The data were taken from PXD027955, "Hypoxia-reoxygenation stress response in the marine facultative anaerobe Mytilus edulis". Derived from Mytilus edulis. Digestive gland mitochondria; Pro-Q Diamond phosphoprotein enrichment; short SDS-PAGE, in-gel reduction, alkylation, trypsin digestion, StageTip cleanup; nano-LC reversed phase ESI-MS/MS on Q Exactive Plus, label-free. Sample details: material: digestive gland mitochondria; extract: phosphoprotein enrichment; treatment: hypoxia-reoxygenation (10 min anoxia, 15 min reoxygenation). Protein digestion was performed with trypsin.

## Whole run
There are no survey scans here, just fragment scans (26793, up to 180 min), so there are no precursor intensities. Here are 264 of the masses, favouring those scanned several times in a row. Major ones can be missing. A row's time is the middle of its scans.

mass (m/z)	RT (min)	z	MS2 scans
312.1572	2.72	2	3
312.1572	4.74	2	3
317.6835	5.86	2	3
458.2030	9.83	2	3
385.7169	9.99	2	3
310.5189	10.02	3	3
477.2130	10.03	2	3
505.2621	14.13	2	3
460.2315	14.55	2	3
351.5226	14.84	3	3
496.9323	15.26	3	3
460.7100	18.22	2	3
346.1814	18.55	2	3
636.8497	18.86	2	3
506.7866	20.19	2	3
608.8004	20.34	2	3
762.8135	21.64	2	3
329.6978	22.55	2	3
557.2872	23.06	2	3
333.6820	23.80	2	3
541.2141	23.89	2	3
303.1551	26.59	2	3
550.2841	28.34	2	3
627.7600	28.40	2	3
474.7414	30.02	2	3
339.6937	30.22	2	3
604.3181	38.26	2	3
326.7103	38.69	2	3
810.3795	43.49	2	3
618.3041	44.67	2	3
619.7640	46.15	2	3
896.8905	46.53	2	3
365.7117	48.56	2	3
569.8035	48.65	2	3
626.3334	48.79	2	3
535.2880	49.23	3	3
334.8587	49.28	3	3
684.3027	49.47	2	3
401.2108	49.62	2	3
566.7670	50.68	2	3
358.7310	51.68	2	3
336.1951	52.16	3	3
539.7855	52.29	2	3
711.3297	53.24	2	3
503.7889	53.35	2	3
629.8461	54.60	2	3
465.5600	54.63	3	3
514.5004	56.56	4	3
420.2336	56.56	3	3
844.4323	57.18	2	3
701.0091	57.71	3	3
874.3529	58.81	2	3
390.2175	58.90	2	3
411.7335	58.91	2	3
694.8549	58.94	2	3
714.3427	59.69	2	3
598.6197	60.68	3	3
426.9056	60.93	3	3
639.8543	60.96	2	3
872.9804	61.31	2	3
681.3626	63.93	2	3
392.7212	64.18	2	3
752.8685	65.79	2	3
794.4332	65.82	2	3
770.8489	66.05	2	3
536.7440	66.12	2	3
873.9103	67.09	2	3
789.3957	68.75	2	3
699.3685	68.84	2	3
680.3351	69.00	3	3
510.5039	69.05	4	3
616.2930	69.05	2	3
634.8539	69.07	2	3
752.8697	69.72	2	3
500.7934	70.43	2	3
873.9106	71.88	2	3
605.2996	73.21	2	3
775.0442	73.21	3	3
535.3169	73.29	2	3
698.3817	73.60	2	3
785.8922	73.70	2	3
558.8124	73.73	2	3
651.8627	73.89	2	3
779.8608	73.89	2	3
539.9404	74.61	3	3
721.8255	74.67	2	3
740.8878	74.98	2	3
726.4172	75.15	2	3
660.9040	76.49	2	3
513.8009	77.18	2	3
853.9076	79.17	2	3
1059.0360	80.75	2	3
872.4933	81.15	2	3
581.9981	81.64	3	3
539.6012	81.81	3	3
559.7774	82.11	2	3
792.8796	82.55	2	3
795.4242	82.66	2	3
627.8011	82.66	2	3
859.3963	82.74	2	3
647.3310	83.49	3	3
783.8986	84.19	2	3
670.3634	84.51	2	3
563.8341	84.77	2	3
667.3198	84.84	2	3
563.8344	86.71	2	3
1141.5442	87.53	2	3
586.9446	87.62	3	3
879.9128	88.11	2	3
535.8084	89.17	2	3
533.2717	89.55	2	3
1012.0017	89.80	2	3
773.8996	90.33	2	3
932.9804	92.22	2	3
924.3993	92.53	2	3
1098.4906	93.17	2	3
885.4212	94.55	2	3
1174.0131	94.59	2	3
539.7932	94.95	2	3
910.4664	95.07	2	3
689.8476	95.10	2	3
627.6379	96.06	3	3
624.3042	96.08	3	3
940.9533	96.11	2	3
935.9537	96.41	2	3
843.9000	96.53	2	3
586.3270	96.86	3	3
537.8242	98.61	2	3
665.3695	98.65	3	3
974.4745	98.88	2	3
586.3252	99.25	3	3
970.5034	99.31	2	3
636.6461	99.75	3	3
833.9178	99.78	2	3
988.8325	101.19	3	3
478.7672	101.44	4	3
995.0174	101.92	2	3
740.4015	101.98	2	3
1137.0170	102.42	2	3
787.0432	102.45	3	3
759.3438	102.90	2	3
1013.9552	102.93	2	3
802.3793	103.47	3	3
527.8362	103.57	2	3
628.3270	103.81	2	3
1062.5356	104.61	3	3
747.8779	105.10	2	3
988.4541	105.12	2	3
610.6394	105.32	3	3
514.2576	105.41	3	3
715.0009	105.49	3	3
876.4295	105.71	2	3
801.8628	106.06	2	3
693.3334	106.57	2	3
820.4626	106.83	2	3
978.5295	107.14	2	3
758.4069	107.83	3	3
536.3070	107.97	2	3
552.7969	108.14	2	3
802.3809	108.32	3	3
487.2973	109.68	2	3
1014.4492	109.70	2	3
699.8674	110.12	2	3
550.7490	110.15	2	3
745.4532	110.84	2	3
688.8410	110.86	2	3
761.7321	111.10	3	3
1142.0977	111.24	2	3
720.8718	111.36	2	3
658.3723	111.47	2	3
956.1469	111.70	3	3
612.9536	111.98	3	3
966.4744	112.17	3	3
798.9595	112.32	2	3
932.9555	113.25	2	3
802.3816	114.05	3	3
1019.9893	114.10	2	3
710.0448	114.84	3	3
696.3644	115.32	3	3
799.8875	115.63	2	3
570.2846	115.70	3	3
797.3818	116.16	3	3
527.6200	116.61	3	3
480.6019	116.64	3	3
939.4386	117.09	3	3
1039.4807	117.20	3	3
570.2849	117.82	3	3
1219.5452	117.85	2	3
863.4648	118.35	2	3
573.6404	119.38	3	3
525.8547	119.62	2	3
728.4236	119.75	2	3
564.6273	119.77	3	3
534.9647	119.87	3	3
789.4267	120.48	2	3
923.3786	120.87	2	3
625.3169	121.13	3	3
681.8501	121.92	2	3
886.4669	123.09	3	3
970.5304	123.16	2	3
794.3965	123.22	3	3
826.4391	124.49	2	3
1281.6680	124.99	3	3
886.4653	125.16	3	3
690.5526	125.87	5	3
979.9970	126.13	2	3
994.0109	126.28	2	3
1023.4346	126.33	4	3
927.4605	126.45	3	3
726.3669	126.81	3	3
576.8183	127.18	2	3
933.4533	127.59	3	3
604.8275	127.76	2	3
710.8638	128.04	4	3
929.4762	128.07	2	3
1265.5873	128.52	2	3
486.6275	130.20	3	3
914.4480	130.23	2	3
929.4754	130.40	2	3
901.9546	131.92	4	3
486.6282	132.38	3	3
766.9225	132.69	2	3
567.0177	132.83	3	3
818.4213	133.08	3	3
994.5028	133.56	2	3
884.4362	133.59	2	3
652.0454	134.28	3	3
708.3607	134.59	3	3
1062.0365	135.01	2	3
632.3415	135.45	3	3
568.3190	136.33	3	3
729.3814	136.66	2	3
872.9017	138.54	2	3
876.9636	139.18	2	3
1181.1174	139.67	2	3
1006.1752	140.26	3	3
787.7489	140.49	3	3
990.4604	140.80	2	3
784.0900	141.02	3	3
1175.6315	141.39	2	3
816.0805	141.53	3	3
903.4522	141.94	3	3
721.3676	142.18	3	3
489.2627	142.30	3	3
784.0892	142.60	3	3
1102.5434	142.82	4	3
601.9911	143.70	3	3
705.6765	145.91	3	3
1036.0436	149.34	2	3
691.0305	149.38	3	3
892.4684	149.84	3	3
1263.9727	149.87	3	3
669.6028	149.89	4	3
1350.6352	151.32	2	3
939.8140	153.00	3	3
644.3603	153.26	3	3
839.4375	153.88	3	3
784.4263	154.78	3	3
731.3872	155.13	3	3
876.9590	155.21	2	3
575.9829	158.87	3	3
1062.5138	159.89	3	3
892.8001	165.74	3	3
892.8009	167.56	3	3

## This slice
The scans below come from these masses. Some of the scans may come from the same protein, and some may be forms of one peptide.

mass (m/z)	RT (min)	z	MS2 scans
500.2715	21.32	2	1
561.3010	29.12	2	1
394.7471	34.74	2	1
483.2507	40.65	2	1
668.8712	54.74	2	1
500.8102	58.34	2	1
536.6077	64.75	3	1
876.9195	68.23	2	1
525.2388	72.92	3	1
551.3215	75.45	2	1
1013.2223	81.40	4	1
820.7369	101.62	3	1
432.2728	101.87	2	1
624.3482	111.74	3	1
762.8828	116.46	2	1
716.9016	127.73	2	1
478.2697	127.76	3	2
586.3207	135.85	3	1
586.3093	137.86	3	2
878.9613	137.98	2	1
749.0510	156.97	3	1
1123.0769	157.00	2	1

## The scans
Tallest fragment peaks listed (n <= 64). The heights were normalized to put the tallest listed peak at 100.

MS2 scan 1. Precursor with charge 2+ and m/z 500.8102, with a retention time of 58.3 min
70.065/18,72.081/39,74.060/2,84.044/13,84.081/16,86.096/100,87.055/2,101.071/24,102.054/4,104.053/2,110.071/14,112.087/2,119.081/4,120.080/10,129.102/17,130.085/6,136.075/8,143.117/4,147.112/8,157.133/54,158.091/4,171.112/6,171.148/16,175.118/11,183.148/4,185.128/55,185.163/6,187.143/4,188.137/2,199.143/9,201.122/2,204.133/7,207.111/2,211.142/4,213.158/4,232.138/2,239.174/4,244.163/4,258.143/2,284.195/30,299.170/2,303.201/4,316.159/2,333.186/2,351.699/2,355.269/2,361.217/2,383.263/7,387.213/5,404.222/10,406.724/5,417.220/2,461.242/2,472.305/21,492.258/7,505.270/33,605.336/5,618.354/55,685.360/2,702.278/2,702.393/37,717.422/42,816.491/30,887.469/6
Assigned peaks: 175.118 (y(1) +R), 232.138 (y(2) +G), 333.186 (y(3) +T), 404.222 (y(4) +A), 505.270 (y(5) +T), 618.354 (y(6) +I), 717.422 (y(7) +V), 816.491 (y(8) +V), 185.128 (b(2) +AI), 284.195 (b(3) +V), 383.263 (b(4) +V), 158.091 (y(1)-NH3), 316.159 (y(3)-NH3), 157.133 (a(2)), 355.269 (a(4)), 171.148 (int. VV-CO), 185.163 (int. IV-CO), 199.143 (int. VV), 213.158 (int. IV), 72.081 (imm. V), 74.060 (imm. T), 86.096 (imm. L/I), 112.087 (imm. R-NH3)
Possible identities:
1. AIVVITATGR (confidence 0.99)
Source protein: Pyruvate kinase (MEDL_68275, A0A8S3VRA1)

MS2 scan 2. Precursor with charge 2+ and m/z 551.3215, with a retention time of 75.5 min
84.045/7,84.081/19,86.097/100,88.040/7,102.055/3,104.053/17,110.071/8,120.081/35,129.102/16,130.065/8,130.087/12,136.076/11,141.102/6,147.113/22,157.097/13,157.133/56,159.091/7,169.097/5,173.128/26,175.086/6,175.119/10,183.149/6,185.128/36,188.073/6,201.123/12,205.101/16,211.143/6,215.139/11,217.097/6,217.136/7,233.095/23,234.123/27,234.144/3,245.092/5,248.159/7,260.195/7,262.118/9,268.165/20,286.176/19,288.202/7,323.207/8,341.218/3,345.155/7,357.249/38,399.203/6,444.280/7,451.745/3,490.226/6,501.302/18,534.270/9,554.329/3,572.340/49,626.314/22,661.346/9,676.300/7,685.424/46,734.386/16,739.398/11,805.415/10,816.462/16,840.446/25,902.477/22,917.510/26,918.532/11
Assigned peaks: 147.113 (y(1) +K), 260.195 (y(2) +L), 357.249 (y(3) +P), 444.280 (y(4) +S), 501.302 (y(5) +G), 572.340 (y(6) +A), 685.424 (y(7) +I), 816.462 (y(8) +M), 917.510 (y(9) +T), 185.128 (b(2) +AL), 286.176 (b(3) +T), 129.102 (y(1)-H2O), 130.087 (y(1)-NH3), 554.329 (y(6)-H2O), 268.165 (b(3)-H2O), 399.203 (b(4)-H2O), 157.133 (a(2)), 183.149 (int. PL-CO), 205.101 (int. TM-CO), 211.143 (int. PL), 215.139 (int. LT), 233.095 (int. TM), 84.081 (imm. K-NH3), 86.097 (imm. L/I), 104.053 (imm. M)
Possible identities:
1. ALTMIAGSPLK (confidence 0.99)
Source protein: CAND1 (MEDL_44298, A0A8S3TDR3)

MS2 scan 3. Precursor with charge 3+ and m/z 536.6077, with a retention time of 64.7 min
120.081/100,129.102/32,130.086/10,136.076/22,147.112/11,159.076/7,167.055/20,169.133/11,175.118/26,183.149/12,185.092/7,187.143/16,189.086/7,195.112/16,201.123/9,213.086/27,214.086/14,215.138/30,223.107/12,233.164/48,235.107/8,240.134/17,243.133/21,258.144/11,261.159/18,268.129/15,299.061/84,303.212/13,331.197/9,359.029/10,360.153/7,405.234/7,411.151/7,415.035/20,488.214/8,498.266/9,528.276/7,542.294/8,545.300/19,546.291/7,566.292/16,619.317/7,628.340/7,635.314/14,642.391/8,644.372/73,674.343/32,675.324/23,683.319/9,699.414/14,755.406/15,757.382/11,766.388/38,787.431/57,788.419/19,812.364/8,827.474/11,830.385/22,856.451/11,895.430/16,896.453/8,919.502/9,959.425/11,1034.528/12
Assigned peaks: 147.112 (y(1) +K), 644.372 (y(6)), 919.502 (y(8) +FQ), 1034.528 (y(9) +D), 566.292 (y(10)++ +P), 261.159 (b(2) +FL), 129.102 (y(1)-H2O), 130.086 (y(1)-NH3), 755.406 (y(7)-NH3), 233.164 (a(2)), 360.153 (int. PDF), 488.214 (int. PDFQ), 498.266 (int. PNTGK), 120.081 (imm. F)
Possible identities:
1. FLESPDFQPNTGKK (confidence 0.90)
Source protein: Serine/threonine protein phosphatase 2A regulatory subunit (MEDL_28499, A0A8S3SCH9)

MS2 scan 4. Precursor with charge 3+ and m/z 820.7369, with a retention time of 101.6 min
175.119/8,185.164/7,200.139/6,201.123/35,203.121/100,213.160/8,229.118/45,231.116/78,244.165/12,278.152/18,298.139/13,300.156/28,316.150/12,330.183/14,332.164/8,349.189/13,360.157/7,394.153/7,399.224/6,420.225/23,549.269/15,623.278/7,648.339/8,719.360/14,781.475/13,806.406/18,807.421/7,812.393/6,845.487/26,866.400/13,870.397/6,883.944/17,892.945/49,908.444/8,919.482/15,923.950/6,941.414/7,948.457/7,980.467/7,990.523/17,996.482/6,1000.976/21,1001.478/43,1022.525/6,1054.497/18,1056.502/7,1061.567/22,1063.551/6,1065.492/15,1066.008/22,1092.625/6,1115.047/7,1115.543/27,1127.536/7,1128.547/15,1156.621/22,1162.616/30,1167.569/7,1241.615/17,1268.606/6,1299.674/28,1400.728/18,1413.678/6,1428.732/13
Assigned peaks: 278.152 (y(2) +MK), 349.189 (y(3) +A), 420.225 (y(4) +A), 549.269 (y(5) +E), 648.339 (y(6) +V), 806.406 (y(8) +SA), 919.482 (y(9) +L), 990.523 (y(10) +A), 1061.567 (y(11) +A), 1162.616 (y(12) +T), 1299.674 (y(13) +H), 1400.728 (y(14) +T), 892.945 (y(18)++), 1000.976 (y(20)++ +SE), 1065.492 (y(21)++ +E), 1115.047 (y(22)++ +V), 231.116 (b(2) +VM), 330.183 (b(3) +V), 332.164 (y(3)-NH3), 883.944 (y(18)-H2O++), 948.457 (y(19)-H2O++), 1056.502 (y(21)-H2O++), 203.121 (a(2)), 201.123 (int. LS), 229.118 (int. VE), 298.139 (int. VES-H2O), 300.156 (int. AVE), 316.150 (int. VES), 360.157 (int. MVE), 623.278 (int. PTDATH), 1001.478 (y(20)++ 13C), 1115.543 (y(22)++ 13C)
Possible identities:
1. VMVESEPTDATHTAALSAVEAAMK with an M+1 precursor (confidence 0.99)
Source protein: Pyruvate kinase (MEDL_68275, A0A8S3VRA1)

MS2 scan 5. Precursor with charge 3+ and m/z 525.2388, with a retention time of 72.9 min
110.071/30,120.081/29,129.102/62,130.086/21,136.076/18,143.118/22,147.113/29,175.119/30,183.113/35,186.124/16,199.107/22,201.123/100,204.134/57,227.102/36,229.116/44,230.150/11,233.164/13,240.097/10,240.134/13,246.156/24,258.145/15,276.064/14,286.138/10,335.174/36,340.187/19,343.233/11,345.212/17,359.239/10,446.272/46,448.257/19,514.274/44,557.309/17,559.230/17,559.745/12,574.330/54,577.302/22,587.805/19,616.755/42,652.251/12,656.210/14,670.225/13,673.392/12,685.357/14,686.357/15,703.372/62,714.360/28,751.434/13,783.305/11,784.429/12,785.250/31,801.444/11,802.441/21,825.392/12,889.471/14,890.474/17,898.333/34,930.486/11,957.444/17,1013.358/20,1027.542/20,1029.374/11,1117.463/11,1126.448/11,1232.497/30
Assigned peaks: 147.113 (y(1) +K), 204.134 (y(2) +G), 335.174 (y(3) +M), 448.257 (y(4) +L), 577.302 (y(5) +E), 714.360 (y(6) +H), 957.444 (y(8) +DQ), 1232.497 (y(10) +DC(cam)), 616.755 (y(10)++), 229.116 (b(2) +LD), 1126.448 (b(9)), 129.102 (y(1)-H2O), 130.086 (y(1)-NH3), 186.124 (y(2)-H2O), 825.392 (y(7)-NH3), 201.123 (a(2)), 110.071 (imm. H)
Possible identities:
1. LDIDC(cam)DQHELMGK (confidence 0.99)
Source protein: Pyruvate kinase (MEDL_68275, A0A8S3VRA1)
Probable second peptide in the scan: TKLPELSVEQSIAR (3+), giving 175.119 (y(1)), 230.150 (b(2)), 246.156 (y(2)), 343.233 (b(3)), 359.239 (y(3)), 446.272 (y(4)), 574.330 (y(5)), 703.372 (y(6)), 802.441 (y(7)), 889.471 (y(8))

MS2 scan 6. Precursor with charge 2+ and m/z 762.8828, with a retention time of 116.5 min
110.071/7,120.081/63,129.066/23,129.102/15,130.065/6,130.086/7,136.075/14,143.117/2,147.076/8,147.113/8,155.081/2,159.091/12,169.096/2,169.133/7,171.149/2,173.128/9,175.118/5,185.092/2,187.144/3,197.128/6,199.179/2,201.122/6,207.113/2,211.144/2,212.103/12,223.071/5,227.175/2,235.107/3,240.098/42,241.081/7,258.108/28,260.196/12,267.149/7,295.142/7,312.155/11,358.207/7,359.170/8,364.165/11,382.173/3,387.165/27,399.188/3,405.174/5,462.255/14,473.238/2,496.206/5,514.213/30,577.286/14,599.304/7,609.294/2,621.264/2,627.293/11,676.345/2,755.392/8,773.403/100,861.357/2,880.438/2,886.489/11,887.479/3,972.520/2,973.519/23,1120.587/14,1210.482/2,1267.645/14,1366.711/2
Assigned peaks: 147.113 (y(1) +K), 260.196 (y(2) +L), 462.255 (y(4) +SD), 577.286 (y(5) +D), 676.345 (y(6) +V), 773.403 (y(7) +P), 886.489 (y(8) +I), 973.519 (y(9) +S), 1120.587 (y(10) +F), 1267.645 (y(11) +F), 258.108 (b(2) +EQ), 405.174 (b(3) +F), 129.102 (y(1)-H2O), 130.086 (y(1)-NH3), 755.392 (y(7)-H2O), 240.098 (b(2)-H2O), 241.081 (b(2)-NH3), 387.165 (b(3)-H2O), 621.264 (b(5)-H2O), 169.133 (int. PV-CO), 173.128 (int. SI-CO), 197.128 (int. PV), 201.122 (int. SI), 207.113 (int. FS-CO), 211.144 (int. IP), 235.107 (int. FS), 267.149 (int. FF-CO), 295.142 (int. FF), 312.155 (int. PVD), 364.165 (int. FFS-H2O), 382.173 (int. FFS), 399.188 (int. PVDS), 514.213 (int. PVDSD), 627.293 (int. PVDSDL), 120.081 (imm. F)
Possible identities:
1. EQFFSIPVDSDLK (confidence 0.99)
Source protein: C-type lectin domain-containing protein (MEDL_35885, A0A8S3SVR4)

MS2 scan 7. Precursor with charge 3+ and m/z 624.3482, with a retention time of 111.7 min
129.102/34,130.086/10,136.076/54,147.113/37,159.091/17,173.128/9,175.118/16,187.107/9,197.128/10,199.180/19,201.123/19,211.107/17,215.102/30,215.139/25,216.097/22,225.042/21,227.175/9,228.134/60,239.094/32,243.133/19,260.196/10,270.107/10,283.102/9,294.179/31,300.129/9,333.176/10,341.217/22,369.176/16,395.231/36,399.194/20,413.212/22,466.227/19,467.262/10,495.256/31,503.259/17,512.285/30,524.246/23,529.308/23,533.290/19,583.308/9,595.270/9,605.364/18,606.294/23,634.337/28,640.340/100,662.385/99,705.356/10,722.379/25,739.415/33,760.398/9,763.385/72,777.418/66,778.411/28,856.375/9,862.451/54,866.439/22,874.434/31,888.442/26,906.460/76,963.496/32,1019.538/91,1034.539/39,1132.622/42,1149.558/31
Assigned peaks: 147.113 (y(1) +K), 294.179 (y(2) +F), 395.231 (y(3) +T), 605.364 (y(5) +PL), 662.385 (y(6) +G), 777.418 (y(7) +D), 906.460 (y(8) +E), 1019.538 (y(9) +I), 1132.622 (y(10) +I), 228.134 (b(2) +VQ), 341.217 (b(3) +I), 512.285 (b(5) +GN), 640.340 (b(6) +Q), 739.415 (b(7) +V), 129.102 (y(1)-H2O), 130.086 (y(1)-NH3), 888.442 (y(8)-H2O), 211.107 (b(2)-NH3), 495.256 (b(5)-NH3), 722.379 (b(7)-NH3), 197.128 (int. LT-H2O), 199.180 (int. II-CO), 215.139 (int. LT), 227.175 (int. II), 243.133 (int. IE), 270.107 (int. DGP), 300.129 (int. GNQ), 399.194 (int. GNQV), 413.212 (int. QIGN)
Possible identities:
1. VQIGNQVIIEDGPLTFK (confidence 0.99)
Source protein: Pyruvate kinase (MEDL_68275, A0A8S3VRA1)

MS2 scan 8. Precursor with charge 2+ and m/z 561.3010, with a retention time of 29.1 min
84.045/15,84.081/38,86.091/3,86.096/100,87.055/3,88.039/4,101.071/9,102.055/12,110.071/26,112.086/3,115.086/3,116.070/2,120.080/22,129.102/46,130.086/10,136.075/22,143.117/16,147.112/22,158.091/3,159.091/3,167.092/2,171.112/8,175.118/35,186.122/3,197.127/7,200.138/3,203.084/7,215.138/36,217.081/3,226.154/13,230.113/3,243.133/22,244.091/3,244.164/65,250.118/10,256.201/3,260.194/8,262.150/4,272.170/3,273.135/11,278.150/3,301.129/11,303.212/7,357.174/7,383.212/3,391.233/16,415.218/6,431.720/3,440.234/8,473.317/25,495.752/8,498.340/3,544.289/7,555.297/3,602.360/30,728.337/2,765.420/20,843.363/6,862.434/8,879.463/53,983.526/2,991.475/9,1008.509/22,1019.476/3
Assigned peaks: 175.118 (y(1) +R), 303.212 (y(2) +K), 473.317 (y(4) +GI), 602.360 (y(5) +E), 765.420 (y(6) +Y), 383.212 (y(6)++), 879.463 (y(7) +N), 440.234 (y(7)++), 1008.509 (y(8) +E), 243.133 (b(2) +IE), 357.174 (b(3) +N), 158.091 (y(1)-NH3), 862.434 (y(7)-NH3), 431.720 (y(7)-NH3++), 991.475 (y(8)-NH3), 495.752 (y(8)-H2O++), 215.138 (a(2)), 143.117 (int. GI-CO), 171.112 (int. GI), 244.091 (int. EN), 84.045 (imm. E-H2O), 84.081 (imm. K-NH3), 86.096 (imm. L/I), 87.055 (imm. N), 102.055 (imm. E), 112.086 (imm. R-NH3), 136.075 (imm. Y)
Possible identities:
1. IENYEGIKR (confidence 0.99)
Source protein: Pyruvate kinase (MEDL_68275, A0A8S3VRA1)

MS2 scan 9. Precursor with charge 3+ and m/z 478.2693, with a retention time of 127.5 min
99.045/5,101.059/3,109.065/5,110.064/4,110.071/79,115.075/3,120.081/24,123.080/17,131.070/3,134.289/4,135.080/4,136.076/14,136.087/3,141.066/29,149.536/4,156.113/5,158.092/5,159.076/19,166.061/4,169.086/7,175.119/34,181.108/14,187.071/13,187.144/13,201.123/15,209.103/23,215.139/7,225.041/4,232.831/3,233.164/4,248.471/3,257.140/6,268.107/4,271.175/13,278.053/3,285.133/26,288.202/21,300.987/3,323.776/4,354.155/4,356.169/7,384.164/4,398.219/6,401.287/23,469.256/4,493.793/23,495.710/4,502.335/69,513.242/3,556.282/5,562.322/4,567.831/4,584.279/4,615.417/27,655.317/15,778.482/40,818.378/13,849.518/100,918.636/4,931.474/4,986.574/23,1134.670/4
Assigned peaks: 175.119 (y(1) +R), 288.202 (y(2) +L), 401.287 (y(3) +L), 502.335 (y(4) +T), 615.417 (y(5) +I), 778.482 (y(6) +Y), 849.518 (y(7) +A), 986.574 (y(8) +H), 493.793 (y(8)++), 187.071 (b(2) +AD), 584.279 (b(5) +IFH), 655.317 (b(6) +A), 818.378 (b(7) +Y), 931.474 (b(8) +I), 158.092 (y(1)-NH3), 271.175 (y(2)-NH3), 159.076 (a(2)), 181.108 (int. HA-CO), 187.144 (int. IT-CO), 209.103 (int. HA), 215.139 (int. IT), 257.140 (int. FH-CO), 285.133 (int. FH), 356.169 (int. FHA), 398.219 (int. IFH), 469.256 (int. IFHA), 513.242 (int. DIFH), 110.071 (imm. H), 120.081 (imm. F), 136.076 (imm. Y)
Possible identities:
1. ADIFHAYITLLR (confidence 0.99)
Source protein: CAND1 (MEDL_44298, A0A8S3TDR3)

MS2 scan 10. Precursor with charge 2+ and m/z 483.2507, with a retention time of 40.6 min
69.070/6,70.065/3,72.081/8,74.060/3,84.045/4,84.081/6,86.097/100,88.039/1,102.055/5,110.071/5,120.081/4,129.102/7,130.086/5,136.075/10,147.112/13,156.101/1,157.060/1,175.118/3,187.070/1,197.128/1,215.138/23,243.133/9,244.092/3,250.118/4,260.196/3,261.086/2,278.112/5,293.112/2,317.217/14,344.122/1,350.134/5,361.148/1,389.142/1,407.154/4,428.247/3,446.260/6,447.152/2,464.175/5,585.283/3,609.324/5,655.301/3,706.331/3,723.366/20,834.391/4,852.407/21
Relative to scan 8, this peptide measures about 156.10 Da lighter. Recurring here: that scan's b(2). Shifted by that mass: that scan's y(2) to 147.112 (y(1) here), y(4) to 317.217 (y(3) here), y(5) to 446.260 (y(4) here), y(6) to 609.324 (y(5) here), y(7) to 723.366 (y(6) here).
Assigned peaks: 147.112 (y(1) +K), 260.196 (y(2) +I), 317.217 (y(3) +G), 446.260 (y(4) +E), 609.324 (y(5) +Y), 723.366 (y(6) +N), 852.407 (y(7) +E), 243.133 (b(2) +IE), 129.102 (y(1)-H2O), 130.086 (y(1)-NH3), 428.247 (y(4)-H2O), 834.391 (y(7)-H2O), 215.138 (a(2)), 187.070 (int. EG), 244.092 (int. EN), 250.118 (int. NY-CO), 278.112 (int. NY), 293.112 (int. YE), 350.134 (int. YEG), 389.142 (int. ENY-H2O), 407.154 (int. ENY), 464.175 (int. NYEG), 84.045 (imm. E-H2O), 84.081 (imm. K-NH3), 86.097 (imm. L/I), 102.055 (imm. E), 136.075 (imm. Y)
Possible identities:
1. IENYEGIK (confidence 0.99)
Source protein: Pyruvate kinase (MEDL_68275, A0A8S3VRA1)

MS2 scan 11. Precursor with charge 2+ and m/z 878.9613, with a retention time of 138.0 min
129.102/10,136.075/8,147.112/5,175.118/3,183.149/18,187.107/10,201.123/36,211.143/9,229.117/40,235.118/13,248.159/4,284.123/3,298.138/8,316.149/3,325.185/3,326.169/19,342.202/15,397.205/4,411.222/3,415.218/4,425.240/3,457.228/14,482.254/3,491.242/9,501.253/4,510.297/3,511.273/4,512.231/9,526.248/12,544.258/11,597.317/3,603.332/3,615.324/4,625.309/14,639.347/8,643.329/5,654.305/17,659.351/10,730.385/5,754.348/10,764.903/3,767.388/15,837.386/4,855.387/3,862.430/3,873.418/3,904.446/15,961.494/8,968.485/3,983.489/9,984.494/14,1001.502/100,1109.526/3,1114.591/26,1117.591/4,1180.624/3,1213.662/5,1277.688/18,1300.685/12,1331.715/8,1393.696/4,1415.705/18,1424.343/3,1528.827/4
Assigned peaks: 147.112 (y(1) +K), 248.159 (y(2) +T), 491.242 (y(4) +NE), 654.305 (y(5) +Y), 767.388 (y(6) +L), 904.446 (y(7) +H), 1001.502 (y(8) +P), 501.253 (y(8)++), 1114.591 (y(9) +L), 1213.662 (y(10) +V), 1300.685 (y(11) +S), 1415.705 (y(12) +D), 1528.827 (y(13) +L), 764.903 (y(13)++), 229.117 (b(2) +DL), 342.202 (b(3) +L), 457.228 (b(4) +D), 544.258 (b(5) +S), 643.329 (b(6) +V), 129.102 (y(1)-H2O), 983.489 (y(8)-H2O), 984.494 (y(8)-NH3), 526.248 (b(5)-H2O), 625.309 (b(6)-H2O), 201.123 (a(2)), 183.149 (int. LP-CO), 187.107 (int. SV), 211.143 (int. LP), 235.118 (int. PH), 298.138 (int. LDS-H2O), 316.149 (int. LDS), 415.218 (int. LDSV), 754.348 (int. PHLYNE), 136.075 (imm. Y)
Possible identities:
1. DLLDSVLPHLYNETK (confidence 0.99)
Source protein: CAND1 (MEDL_44298, A0A8S3TDR3)

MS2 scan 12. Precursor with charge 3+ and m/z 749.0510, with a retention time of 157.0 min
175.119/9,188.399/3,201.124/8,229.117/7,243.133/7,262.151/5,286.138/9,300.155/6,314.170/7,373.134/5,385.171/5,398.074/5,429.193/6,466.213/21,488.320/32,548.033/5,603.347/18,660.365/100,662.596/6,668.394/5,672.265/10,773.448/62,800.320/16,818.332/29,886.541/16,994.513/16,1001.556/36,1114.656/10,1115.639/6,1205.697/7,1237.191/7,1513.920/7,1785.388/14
Assigned peaks: 175.119 (y(1) +R), 262.151 (y(2) +S), 488.320 (y(4) +LL), 603.347 (y(5) +D), 660.365 (y(6) +G), 773.448 (y(7) +L), 886.541 (y(8) +I), 1001.556 (y(9) +D), 1114.656 (y(10) +L), 994.513 (y(18)++), 373.134 (b(3) +QED), 818.332 (b(7)), 672.265 (b(6)-H2O), 800.320 (b(7)-H2O), 201.124 (int. LS), 229.117 (int. LD), 243.133 (int. LE), 286.138 (int. LGD), 300.155 (int. ALD), 314.170 (int. LEA)
Possible identities:
1. QEDMSVQLEALDILGDLLSR (confidence 0.99)
Source protein: CAND1 (MEDL_44298, A0A8S3TDR3)

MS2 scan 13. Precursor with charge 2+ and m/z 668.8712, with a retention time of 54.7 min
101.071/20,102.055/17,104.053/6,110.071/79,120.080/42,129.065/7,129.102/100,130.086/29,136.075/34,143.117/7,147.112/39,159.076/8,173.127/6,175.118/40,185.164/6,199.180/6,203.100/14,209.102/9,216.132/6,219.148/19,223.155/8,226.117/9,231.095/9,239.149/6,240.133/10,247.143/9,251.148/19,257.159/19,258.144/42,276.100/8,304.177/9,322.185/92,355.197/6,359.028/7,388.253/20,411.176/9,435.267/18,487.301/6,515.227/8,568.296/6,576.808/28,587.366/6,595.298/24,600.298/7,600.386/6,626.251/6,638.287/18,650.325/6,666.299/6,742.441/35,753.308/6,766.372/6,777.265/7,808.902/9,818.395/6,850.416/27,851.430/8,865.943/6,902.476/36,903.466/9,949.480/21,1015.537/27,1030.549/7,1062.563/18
Assigned peaks: 147.112 (y(1) +K), 388.253 (y(3) +LQ), 742.441 (y(7)), 902.476 (y(8) +C(cam)), 576.808 (y(10)++ +HL), 322.185 (b(3) +LAH), 435.267 (b(4) +L), 595.298 (b(5) +C(cam)), 850.416 (b(8) +PSA), 949.480 (b(9) +V), 1062.563 (b(10) +L), 129.102 (y(1)-H2O), 130.086 (y(1)-NH3), 257.159 (y(2)-H2O), 258.144 (y(2)-NH3), 568.296 (y(10)-NH3++), 304.177 (b(3)-H2O), 159.076 (int. SA), 209.102 (int. AH), 223.155 (int. HL-CO), 251.148 (int. HL), 355.197 (int. PSAV), 411.176 (int. HLC(cam)), 101.071 (imm. Q), 110.071 (imm. H)
Possible identities:
1. LAHLC(cam)PSAVLQK (confidence 0.99)
Source protein: CAND1 (MEDL_44298, A0A8S3TDR3)

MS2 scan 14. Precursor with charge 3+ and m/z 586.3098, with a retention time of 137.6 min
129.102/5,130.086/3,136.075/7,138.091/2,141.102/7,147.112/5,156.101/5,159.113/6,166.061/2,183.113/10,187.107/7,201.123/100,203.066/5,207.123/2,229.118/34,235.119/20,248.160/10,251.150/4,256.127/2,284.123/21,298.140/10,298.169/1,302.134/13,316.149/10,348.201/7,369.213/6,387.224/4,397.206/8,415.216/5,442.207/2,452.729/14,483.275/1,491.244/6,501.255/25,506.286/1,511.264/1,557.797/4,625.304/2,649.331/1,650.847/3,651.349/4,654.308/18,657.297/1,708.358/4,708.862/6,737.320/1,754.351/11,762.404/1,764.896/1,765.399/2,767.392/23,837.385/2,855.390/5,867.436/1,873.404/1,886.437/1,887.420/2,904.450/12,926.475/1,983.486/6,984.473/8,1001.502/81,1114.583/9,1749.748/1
Same neutral mass as scan 11, at another charge and at about the same time. Recurring here: that scan's y(4), y(5), y(6), y(7), y(8), y(8)++, y(9) and y(13)++.
Assigned peaks: 147.112 (y(1) +K), 248.160 (y(2) +T), 491.244 (y(4) +NE), 654.308 (y(5) +Y), 767.392 (y(6) +L), 904.450 (y(7) +H), 452.729 (y(7)++), 1001.502 (y(8) +P), 501.255 (y(8)++), 1114.583 (y(9) +L), 557.797 (y(9)++), 650.847 (y(11)++ +SV), 708.358 (y(12)++ +D), 764.896 (y(13)++ +L), 229.118 (b(2) +DL), 129.102 (y(1)-H2O), 130.086 (y(1)-NH3), 886.437 (y(7)-H2O), 887.420 (y(7)-NH3), 983.486 (y(8)-H2O), 984.473 (y(8)-NH3), 201.123 (a(2)), 159.113 (int. SV-CO), 187.107 (int. SV), 203.066 (int. DS), 207.123 (int. PH-CO), 235.119 (int. PH), 251.150 (int. HL), 284.123 (int. DSV-H2O), 298.140 (int. LDS-H2O), 302.134 (int. DSV), 316.149 (int. LDS), 348.201 (int. LPH), 415.216 (int. LDSV), 511.264 (int. PHLY), 625.304 (int. PHLYN), 754.351 (int. PHLYNE), 136.075 (imm. Y), 651.349 (y(11)++ 13C), 708.862 (y(12)++ 13C), 765.399 (y(13)++ 13C)
Possible identities:
1. DLLDSVLPHLYNETK (confidence 0.99)
Source protein: CAND1 (MEDL_44298, A0A8S3TDR3)

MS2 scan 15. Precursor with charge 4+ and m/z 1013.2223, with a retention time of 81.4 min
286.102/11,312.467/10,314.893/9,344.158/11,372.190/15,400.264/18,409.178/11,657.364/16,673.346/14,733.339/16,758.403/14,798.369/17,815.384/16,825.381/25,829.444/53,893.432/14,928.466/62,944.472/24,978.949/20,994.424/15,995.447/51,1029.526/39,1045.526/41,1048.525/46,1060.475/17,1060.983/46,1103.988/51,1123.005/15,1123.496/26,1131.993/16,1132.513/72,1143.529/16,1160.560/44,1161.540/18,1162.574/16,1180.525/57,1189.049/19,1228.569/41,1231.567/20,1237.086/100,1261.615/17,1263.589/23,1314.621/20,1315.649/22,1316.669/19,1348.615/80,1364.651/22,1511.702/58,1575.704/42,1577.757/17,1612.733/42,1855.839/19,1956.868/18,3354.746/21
Assigned peaks: 400.264 (y(3) +KPR), 657.364 (y(5) +QE), 758.403 (y(6) +T), 829.444 (y(7) +A), 944.472 (y(8) +D), 1045.526 (y(9) +T), 1160.560 (y(10) +D), 1261.615 (y(11) +T), 1348.615 (y(12) +S), 372.190 (b(3) +KQD), 815.384 (b(7)), 928.466 (b(8) +I), 1060.983 (b(19)++), 1143.529 (y(10)-NH3), 798.369 (b(7)-NH3)
Possible identities:
1. KQDLSENIKSDTN(deam)EPLGSYTNQTHSTDTDATQEKPR (confidence 0.45)
2. KQDLSENIKSDTNEPLGSYTN(deam)QTHSTDTDATQEKPR (confidence 0.25)
3. KQDLSENIKSDTNEPLGSYTNQTHSTDTDATQEKPR with an M+1 precursor (confidence 0.10)
4. KQDLSENIKSDTNEPLGSYTNQ(deam)THSTDTDATQEKPR (confidence 0.05)
Source protein: EGF-like domain-containing protein (MEDL_18964, A0A8S3R9J6)

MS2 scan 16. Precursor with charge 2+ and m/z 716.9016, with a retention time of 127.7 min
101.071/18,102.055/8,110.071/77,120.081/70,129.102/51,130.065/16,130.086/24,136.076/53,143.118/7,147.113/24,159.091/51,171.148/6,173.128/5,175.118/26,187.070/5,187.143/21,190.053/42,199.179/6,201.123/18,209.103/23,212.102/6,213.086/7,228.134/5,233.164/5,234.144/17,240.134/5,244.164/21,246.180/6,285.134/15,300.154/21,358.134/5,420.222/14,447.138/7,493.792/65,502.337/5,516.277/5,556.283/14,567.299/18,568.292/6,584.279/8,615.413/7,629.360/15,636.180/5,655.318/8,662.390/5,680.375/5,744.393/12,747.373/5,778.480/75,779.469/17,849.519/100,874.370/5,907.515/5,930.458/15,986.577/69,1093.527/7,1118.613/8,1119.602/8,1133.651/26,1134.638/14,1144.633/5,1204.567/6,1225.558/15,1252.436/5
Same neutral mass as scan 9, at another charge and at about the same time. Recurring here: that scan's b(6), y(1), y(4), y(5), y(6), y(7), y(8) and y(8)++.
Assigned peaks: 175.118 (y(1) +R), 502.337 (y(4) +TLL), 615.413 (y(5) +I), 778.480 (y(6) +Y), 849.519 (y(7) +A), 986.577 (y(8) +H), 493.792 (y(8)++), 1133.651 (y(9) +F), 187.070 (b(2) +AD), 300.154 (b(3) +I), 584.279 (b(5) +FH), 655.318 (b(6) +A), 556.283 (a(5)), 209.103 (int. HA), 285.134 (int. FH), 110.071 (imm. H), 120.081 (imm. F), 136.076 (imm. Y)
Possible identities:
1. ADIFHAYITLLR (confidence 0.99)
Source protein: CAND1 (MEDL_44298, A0A8S3TDR3)

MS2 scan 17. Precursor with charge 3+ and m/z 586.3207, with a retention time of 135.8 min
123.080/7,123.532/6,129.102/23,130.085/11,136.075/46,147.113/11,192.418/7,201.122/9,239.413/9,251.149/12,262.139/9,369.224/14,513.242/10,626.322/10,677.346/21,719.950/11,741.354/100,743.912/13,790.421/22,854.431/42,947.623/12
Assigned peaks: 147.113 (y(1) +K), 262.139 (y(2) +D), 677.346 (y(6)), 790.421 (y(7) +L), 251.149 (b(2) +HL), 513.242 (b(4) +DF), 626.322 (b(5) +L), 741.354 (b(6) +D), 854.431 (b(7) +I), 129.102 (y(1)-H2O), 130.085 (y(1)-NH3)
Possible identities:
1. HLDFLDILLTAKDDK (confidence 0.99)
Source protein: CYP4B1 (MEDL_25136, A0A8S3RXD2)

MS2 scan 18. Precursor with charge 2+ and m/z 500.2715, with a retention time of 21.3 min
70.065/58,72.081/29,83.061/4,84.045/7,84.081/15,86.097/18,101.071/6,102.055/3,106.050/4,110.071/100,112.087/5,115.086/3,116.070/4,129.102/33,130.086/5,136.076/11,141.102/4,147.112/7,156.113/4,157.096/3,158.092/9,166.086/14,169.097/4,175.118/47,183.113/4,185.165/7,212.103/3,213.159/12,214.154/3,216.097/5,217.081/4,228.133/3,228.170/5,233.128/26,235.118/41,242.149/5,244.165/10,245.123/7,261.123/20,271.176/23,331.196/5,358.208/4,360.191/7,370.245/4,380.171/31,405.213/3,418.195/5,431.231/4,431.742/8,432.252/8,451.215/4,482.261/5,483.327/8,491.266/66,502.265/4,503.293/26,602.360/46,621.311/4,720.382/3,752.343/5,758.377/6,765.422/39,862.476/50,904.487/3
Assigned peaks: 175.118 (y(1) +R), 432.252 (y(4) +AVS), 503.293 (y(5) +A), 602.360 (y(6) +V), 765.422 (y(7) +Y), 862.476 (y(8) +P), 431.742 (y(8)++), 235.118 (b(2) +HP), 158.092 (y(1)-NH3), 245.123 (y(2)-NH3), 380.171 (b(3)-H2O), 621.311 (b(6)-H2O), 720.382 (b(7)-H2O), 491.266 (precursor-H2O++), 233.128 (int. PY-CO), 242.149 (int. VAA), 261.123 (int. PY), 360.191 (int. PYV), 405.213 (int. YVAA), 431.231 (int. PYVA), 502.265 (int. PYVAA), 70.065 (imm. P), 72.081 (imm. V), 110.071 (imm. H), 112.087 (imm. R-NH3), 136.076 (imm. Y)
Possible identities:
1. HPYVAAVSR (confidence 0.99)
Source protein: CYP4B1 (MEDL_25136, A0A8S3RXD2)

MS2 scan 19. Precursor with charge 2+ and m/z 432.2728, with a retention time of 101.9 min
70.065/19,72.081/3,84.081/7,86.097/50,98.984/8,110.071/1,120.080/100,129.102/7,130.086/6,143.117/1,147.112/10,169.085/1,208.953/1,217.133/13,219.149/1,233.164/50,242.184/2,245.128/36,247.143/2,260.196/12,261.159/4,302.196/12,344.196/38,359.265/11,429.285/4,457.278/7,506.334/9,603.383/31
Assigned peaks: 147.112 (y(1) +K), 260.196 (y(2) +L), 359.265 (y(3) +V), 506.334 (y(4) +F), 603.383 (y(5) +P), 302.196 (y(5)++), 261.159 (b(2) +FL), 129.102 (y(1)-H2O), 130.086 (y(1)-NH3), 242.184 (y(2)-H2O), 233.164 (a(2)), 217.133 (int. PF-CO), 219.149 (int. FV-CO), 245.128 (int. PF), 247.143 (int. FV), 344.196 (int. PFV), 457.278 (int. LPFV), 70.065 (imm. P), 72.081 (imm. V), 84.081 (imm. K-NH3), 86.097 (imm. L/I), 120.080 (imm. F)
Possible identities:
1. FLPFVLK (confidence 0.99)
Source protein: CAND1 (MEDL_44298, A0A8S3TDR3)

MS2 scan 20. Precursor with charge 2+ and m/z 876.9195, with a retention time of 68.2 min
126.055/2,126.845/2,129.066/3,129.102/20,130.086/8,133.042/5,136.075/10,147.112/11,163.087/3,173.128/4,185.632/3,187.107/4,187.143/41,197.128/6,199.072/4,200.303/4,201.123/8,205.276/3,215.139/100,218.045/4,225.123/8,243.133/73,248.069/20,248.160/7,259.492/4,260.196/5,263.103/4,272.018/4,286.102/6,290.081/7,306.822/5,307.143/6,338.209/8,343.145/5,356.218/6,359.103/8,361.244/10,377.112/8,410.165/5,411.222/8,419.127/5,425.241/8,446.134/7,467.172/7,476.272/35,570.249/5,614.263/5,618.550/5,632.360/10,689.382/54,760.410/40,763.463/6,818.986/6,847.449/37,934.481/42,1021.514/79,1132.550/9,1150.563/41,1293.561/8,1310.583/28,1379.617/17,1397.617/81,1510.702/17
Assigned peaks: 147.112 (y(1) +K), 260.196 (y(2) +L), 361.244 (y(3) +T), 476.272 (y(4) +D), 632.360 (y(6) +GV), 689.382 (y(7) +G), 847.449 (y(9) +SA), 934.481 (y(10) +S), 1021.514 (y(11) +S), 1150.563 (y(12) +E), 1310.583 (y(13) +C(cam)), 1397.617 (y(14) +S), 1510.702 (y(15) +I), 243.133 (b(2) +EI), 356.218 (b(3) +I), 129.102 (y(1)-H2O), 130.086 (y(1)-NH3), 1132.550 (y(12)-H2O), 1293.561 (y(13)-NH3), 1379.617 (y(14)-H2O), 225.123 (b(2)-H2O), 338.209 (b(3)-H2O), 425.241 (b(4)-H2O), 215.139 (a(2)), 129.066 (int. AG), 173.128 (int. IS-CO), 201.123 (int. IS), 248.069 (int. SC(cam)), 290.081 (int. C(cam)E), 359.103 (int. SC(cam)E-H2O), 377.112 (int. SC(cam)E), 133.042 (imm. C(cam))
Possible identities:
1. EIISC(cam)ESSSAGGVDTLK (confidence 0.99)
Source protein: CAND1 (MEDL_44298, A0A8S3TDR3)

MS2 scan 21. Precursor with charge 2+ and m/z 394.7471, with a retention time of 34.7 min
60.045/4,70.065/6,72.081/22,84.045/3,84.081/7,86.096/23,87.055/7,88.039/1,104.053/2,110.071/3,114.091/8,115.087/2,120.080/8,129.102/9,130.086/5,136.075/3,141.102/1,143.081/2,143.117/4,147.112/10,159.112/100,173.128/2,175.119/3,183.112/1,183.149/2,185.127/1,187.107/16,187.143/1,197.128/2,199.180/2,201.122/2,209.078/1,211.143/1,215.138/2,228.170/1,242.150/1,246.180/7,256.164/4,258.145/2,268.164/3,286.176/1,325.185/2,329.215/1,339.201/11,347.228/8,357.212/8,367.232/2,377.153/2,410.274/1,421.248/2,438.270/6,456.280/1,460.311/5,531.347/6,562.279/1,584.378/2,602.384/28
Assigned peaks: 147.112 (y(1) +K), 246.180 (y(2) +V), 347.228 (y(3) +T), 460.311 (y(4) +L), 531.347 (y(5) +A), 602.384 (y(6) +A), 187.107 (b(2) +SV), 258.145 (b(3) +A), 129.102 (y(1)-H2O), 130.086 (y(1)-NH3), 228.170 (y(2)-H2O), 329.215 (y(3)-H2O), 584.378 (y(6)-H2O), 60.045 (a(1)), 159.112 (a(2)), 115.087 (int. AA-CO), 143.081 (int. AA), 173.128 (int. TV-CO), 183.112 (int. TV-H2O), 185.127 (int. AL), 187.143 (int. LT-CO), 197.128 (int. LT-H2O), 201.122 (int. TV), 215.138 (int. LT), 242.150 (int. VAA), 256.164 (int. AAL), 268.164 (int. ALT-H2O), 286.176 (int. ALT), 357.212 (int. AALT), 72.081 (imm. V), 84.081 (imm. K-NH3), 86.096 (imm. L/I)
Possible identities:
1. SVAALTVK (confidence 0.99)
Source protein: CAND1 (MEDL_44298, A0A8S3TDR3)

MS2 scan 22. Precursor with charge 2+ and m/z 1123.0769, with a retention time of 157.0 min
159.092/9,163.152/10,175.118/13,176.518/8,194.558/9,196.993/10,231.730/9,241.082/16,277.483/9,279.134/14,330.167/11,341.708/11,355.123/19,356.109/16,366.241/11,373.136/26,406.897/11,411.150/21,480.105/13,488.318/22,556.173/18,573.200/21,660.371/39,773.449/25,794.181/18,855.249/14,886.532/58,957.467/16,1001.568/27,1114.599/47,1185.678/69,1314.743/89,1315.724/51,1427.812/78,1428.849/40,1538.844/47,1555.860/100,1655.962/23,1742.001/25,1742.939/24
Same neutral mass as scan 12, at another charge and at about the same time. The peaks in common include scan 12's b(3), y(1), y(4), y(6), y(7), y(8) and y(9).
Assigned peaks: 175.118 (y(1) +R), 488.318 (y(4) +LLS), 660.371 (y(6) +GD), 773.449 (y(7) +L), 886.532 (y(8) +I), 1001.568 (y(9) +D), 1185.678 (y(11) +AL), 1314.743 (y(12) +E), 1427.812 (y(13) +L), 1555.860 (y(14) +Q), 1742.001 (y(16) +SV), 373.136 (b(3) +QED), 1538.844 (y(14)-NH3), 241.082 (b(2)-NH3), 355.123 (b(3)-H2O), 356.109 (b(3)-NH3), 573.200 (b(5)-H2O)
Possible identities:
1. QEDMSVQLEALDILGDLLSR (confidence 0.99)
Source protein: CAND1 (MEDL_44298, A0A8S3TDR3)

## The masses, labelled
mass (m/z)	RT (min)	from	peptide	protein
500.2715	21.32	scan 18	HPYVAAVSR	CYP4B1 (A0A8S3RXD2)
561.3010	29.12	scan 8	IENYEGIKR	Pyruvate kinase (A0A8S3VRA1)
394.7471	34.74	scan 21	SVAALTVK	CAND1 (A0A8S3TDR3)
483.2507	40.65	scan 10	IENYEGIK	Pyruvate kinase (A0A8S3VRA1)
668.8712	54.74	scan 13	LAHLC(cam)PSAVLQK	CAND1 (A0A8S3TDR3)
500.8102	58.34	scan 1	AIVVITATGR	Pyruvate kinase (A0A8S3VRA1)
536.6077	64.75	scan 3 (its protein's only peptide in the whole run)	FLESPDFQPNTGKK	Serine/threonine protein phosphatase 2A regulatory subunit (A0A8S3SCH9) (rests on one peptide)
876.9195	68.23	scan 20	EIISC(cam)ESSSAGGVDTLK	CAND1 (A0A8S3TDR3)
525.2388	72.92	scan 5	LDIDC(cam)DQHELMGK	Pyruvate kinase (A0A8S3VRA1)
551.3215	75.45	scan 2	ALTMIAGSPLK	CAND1 (A0A8S3TDR3)
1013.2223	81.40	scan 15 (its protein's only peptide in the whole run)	KQDLSENIKSDTN(deam)EPLGSYTNQTHSTDTDATQEKPR (uncertain)	EGF-like domain-containing protein (A0A8S3R9J6) (rests on one peptide)
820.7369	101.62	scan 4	VMVESEPTDATHTAALSAVEAAMK with an M+1 precursor	Pyruvate kinase (A0A8S3VRA1)
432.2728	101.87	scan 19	FLPFVLK	CAND1 (A0A8S3TDR3)
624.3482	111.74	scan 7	VQIGNQVIIEDGPLTFK	Pyruvate kinase (A0A8S3VRA1)
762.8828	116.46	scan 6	EQFFSIPVDSDLK	C-type lectin domain-containing protein (A0A8S3SVR4)
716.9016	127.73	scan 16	ADIFHAYITLLR	CAND1 (A0A8S3TDR3)
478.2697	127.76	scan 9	ADIFHAYITLLR	CAND1 (A0A8S3TDR3)
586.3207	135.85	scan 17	HLDFLDILLTAKDDK	CYP4B1 (A0A8S3RXD2)
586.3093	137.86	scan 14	DLLDSVLPHLYNETK	CAND1 (A0A8S3TDR3)
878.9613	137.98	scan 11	DLLDSVLPHLYNETK	CAND1 (A0A8S3TDR3)
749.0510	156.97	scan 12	QEDMSVQLEALDILGDLLSR	CAND1 (A0A8S3TDR3)
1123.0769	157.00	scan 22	QEDMSVQLEALDILGDLLSR	CAND1 (A0A8S3TDR3)

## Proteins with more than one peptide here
- Scans 1, 4, 5, 7, 8 and 10: 6 peptides of Pyruvate kinase (MEDL_68275, A0A8S3VRA1). These scans cover residues 23-35, 153-169, 256-264, 385-408 and 413-422 of its 548 residues.
- Scans 2, 9, 11, 12, 13, 14, 16, 19, 20, 21 and 22: 8 peptides of CAND1 (MEDL_44298, A0A8S3TDR3). These scans cover residues 143-162, 391-402, 628-638, 805-812, 894-900, 918-934, 1051-1065 and 1138-1149 of its 1240 residues.
- Scans 17 and 18: 2 peptides of CYP4B1 (MEDL_25136, A0A8S3RXD2). These scans cover residues 211-219 and 280-294 of its 503 residues.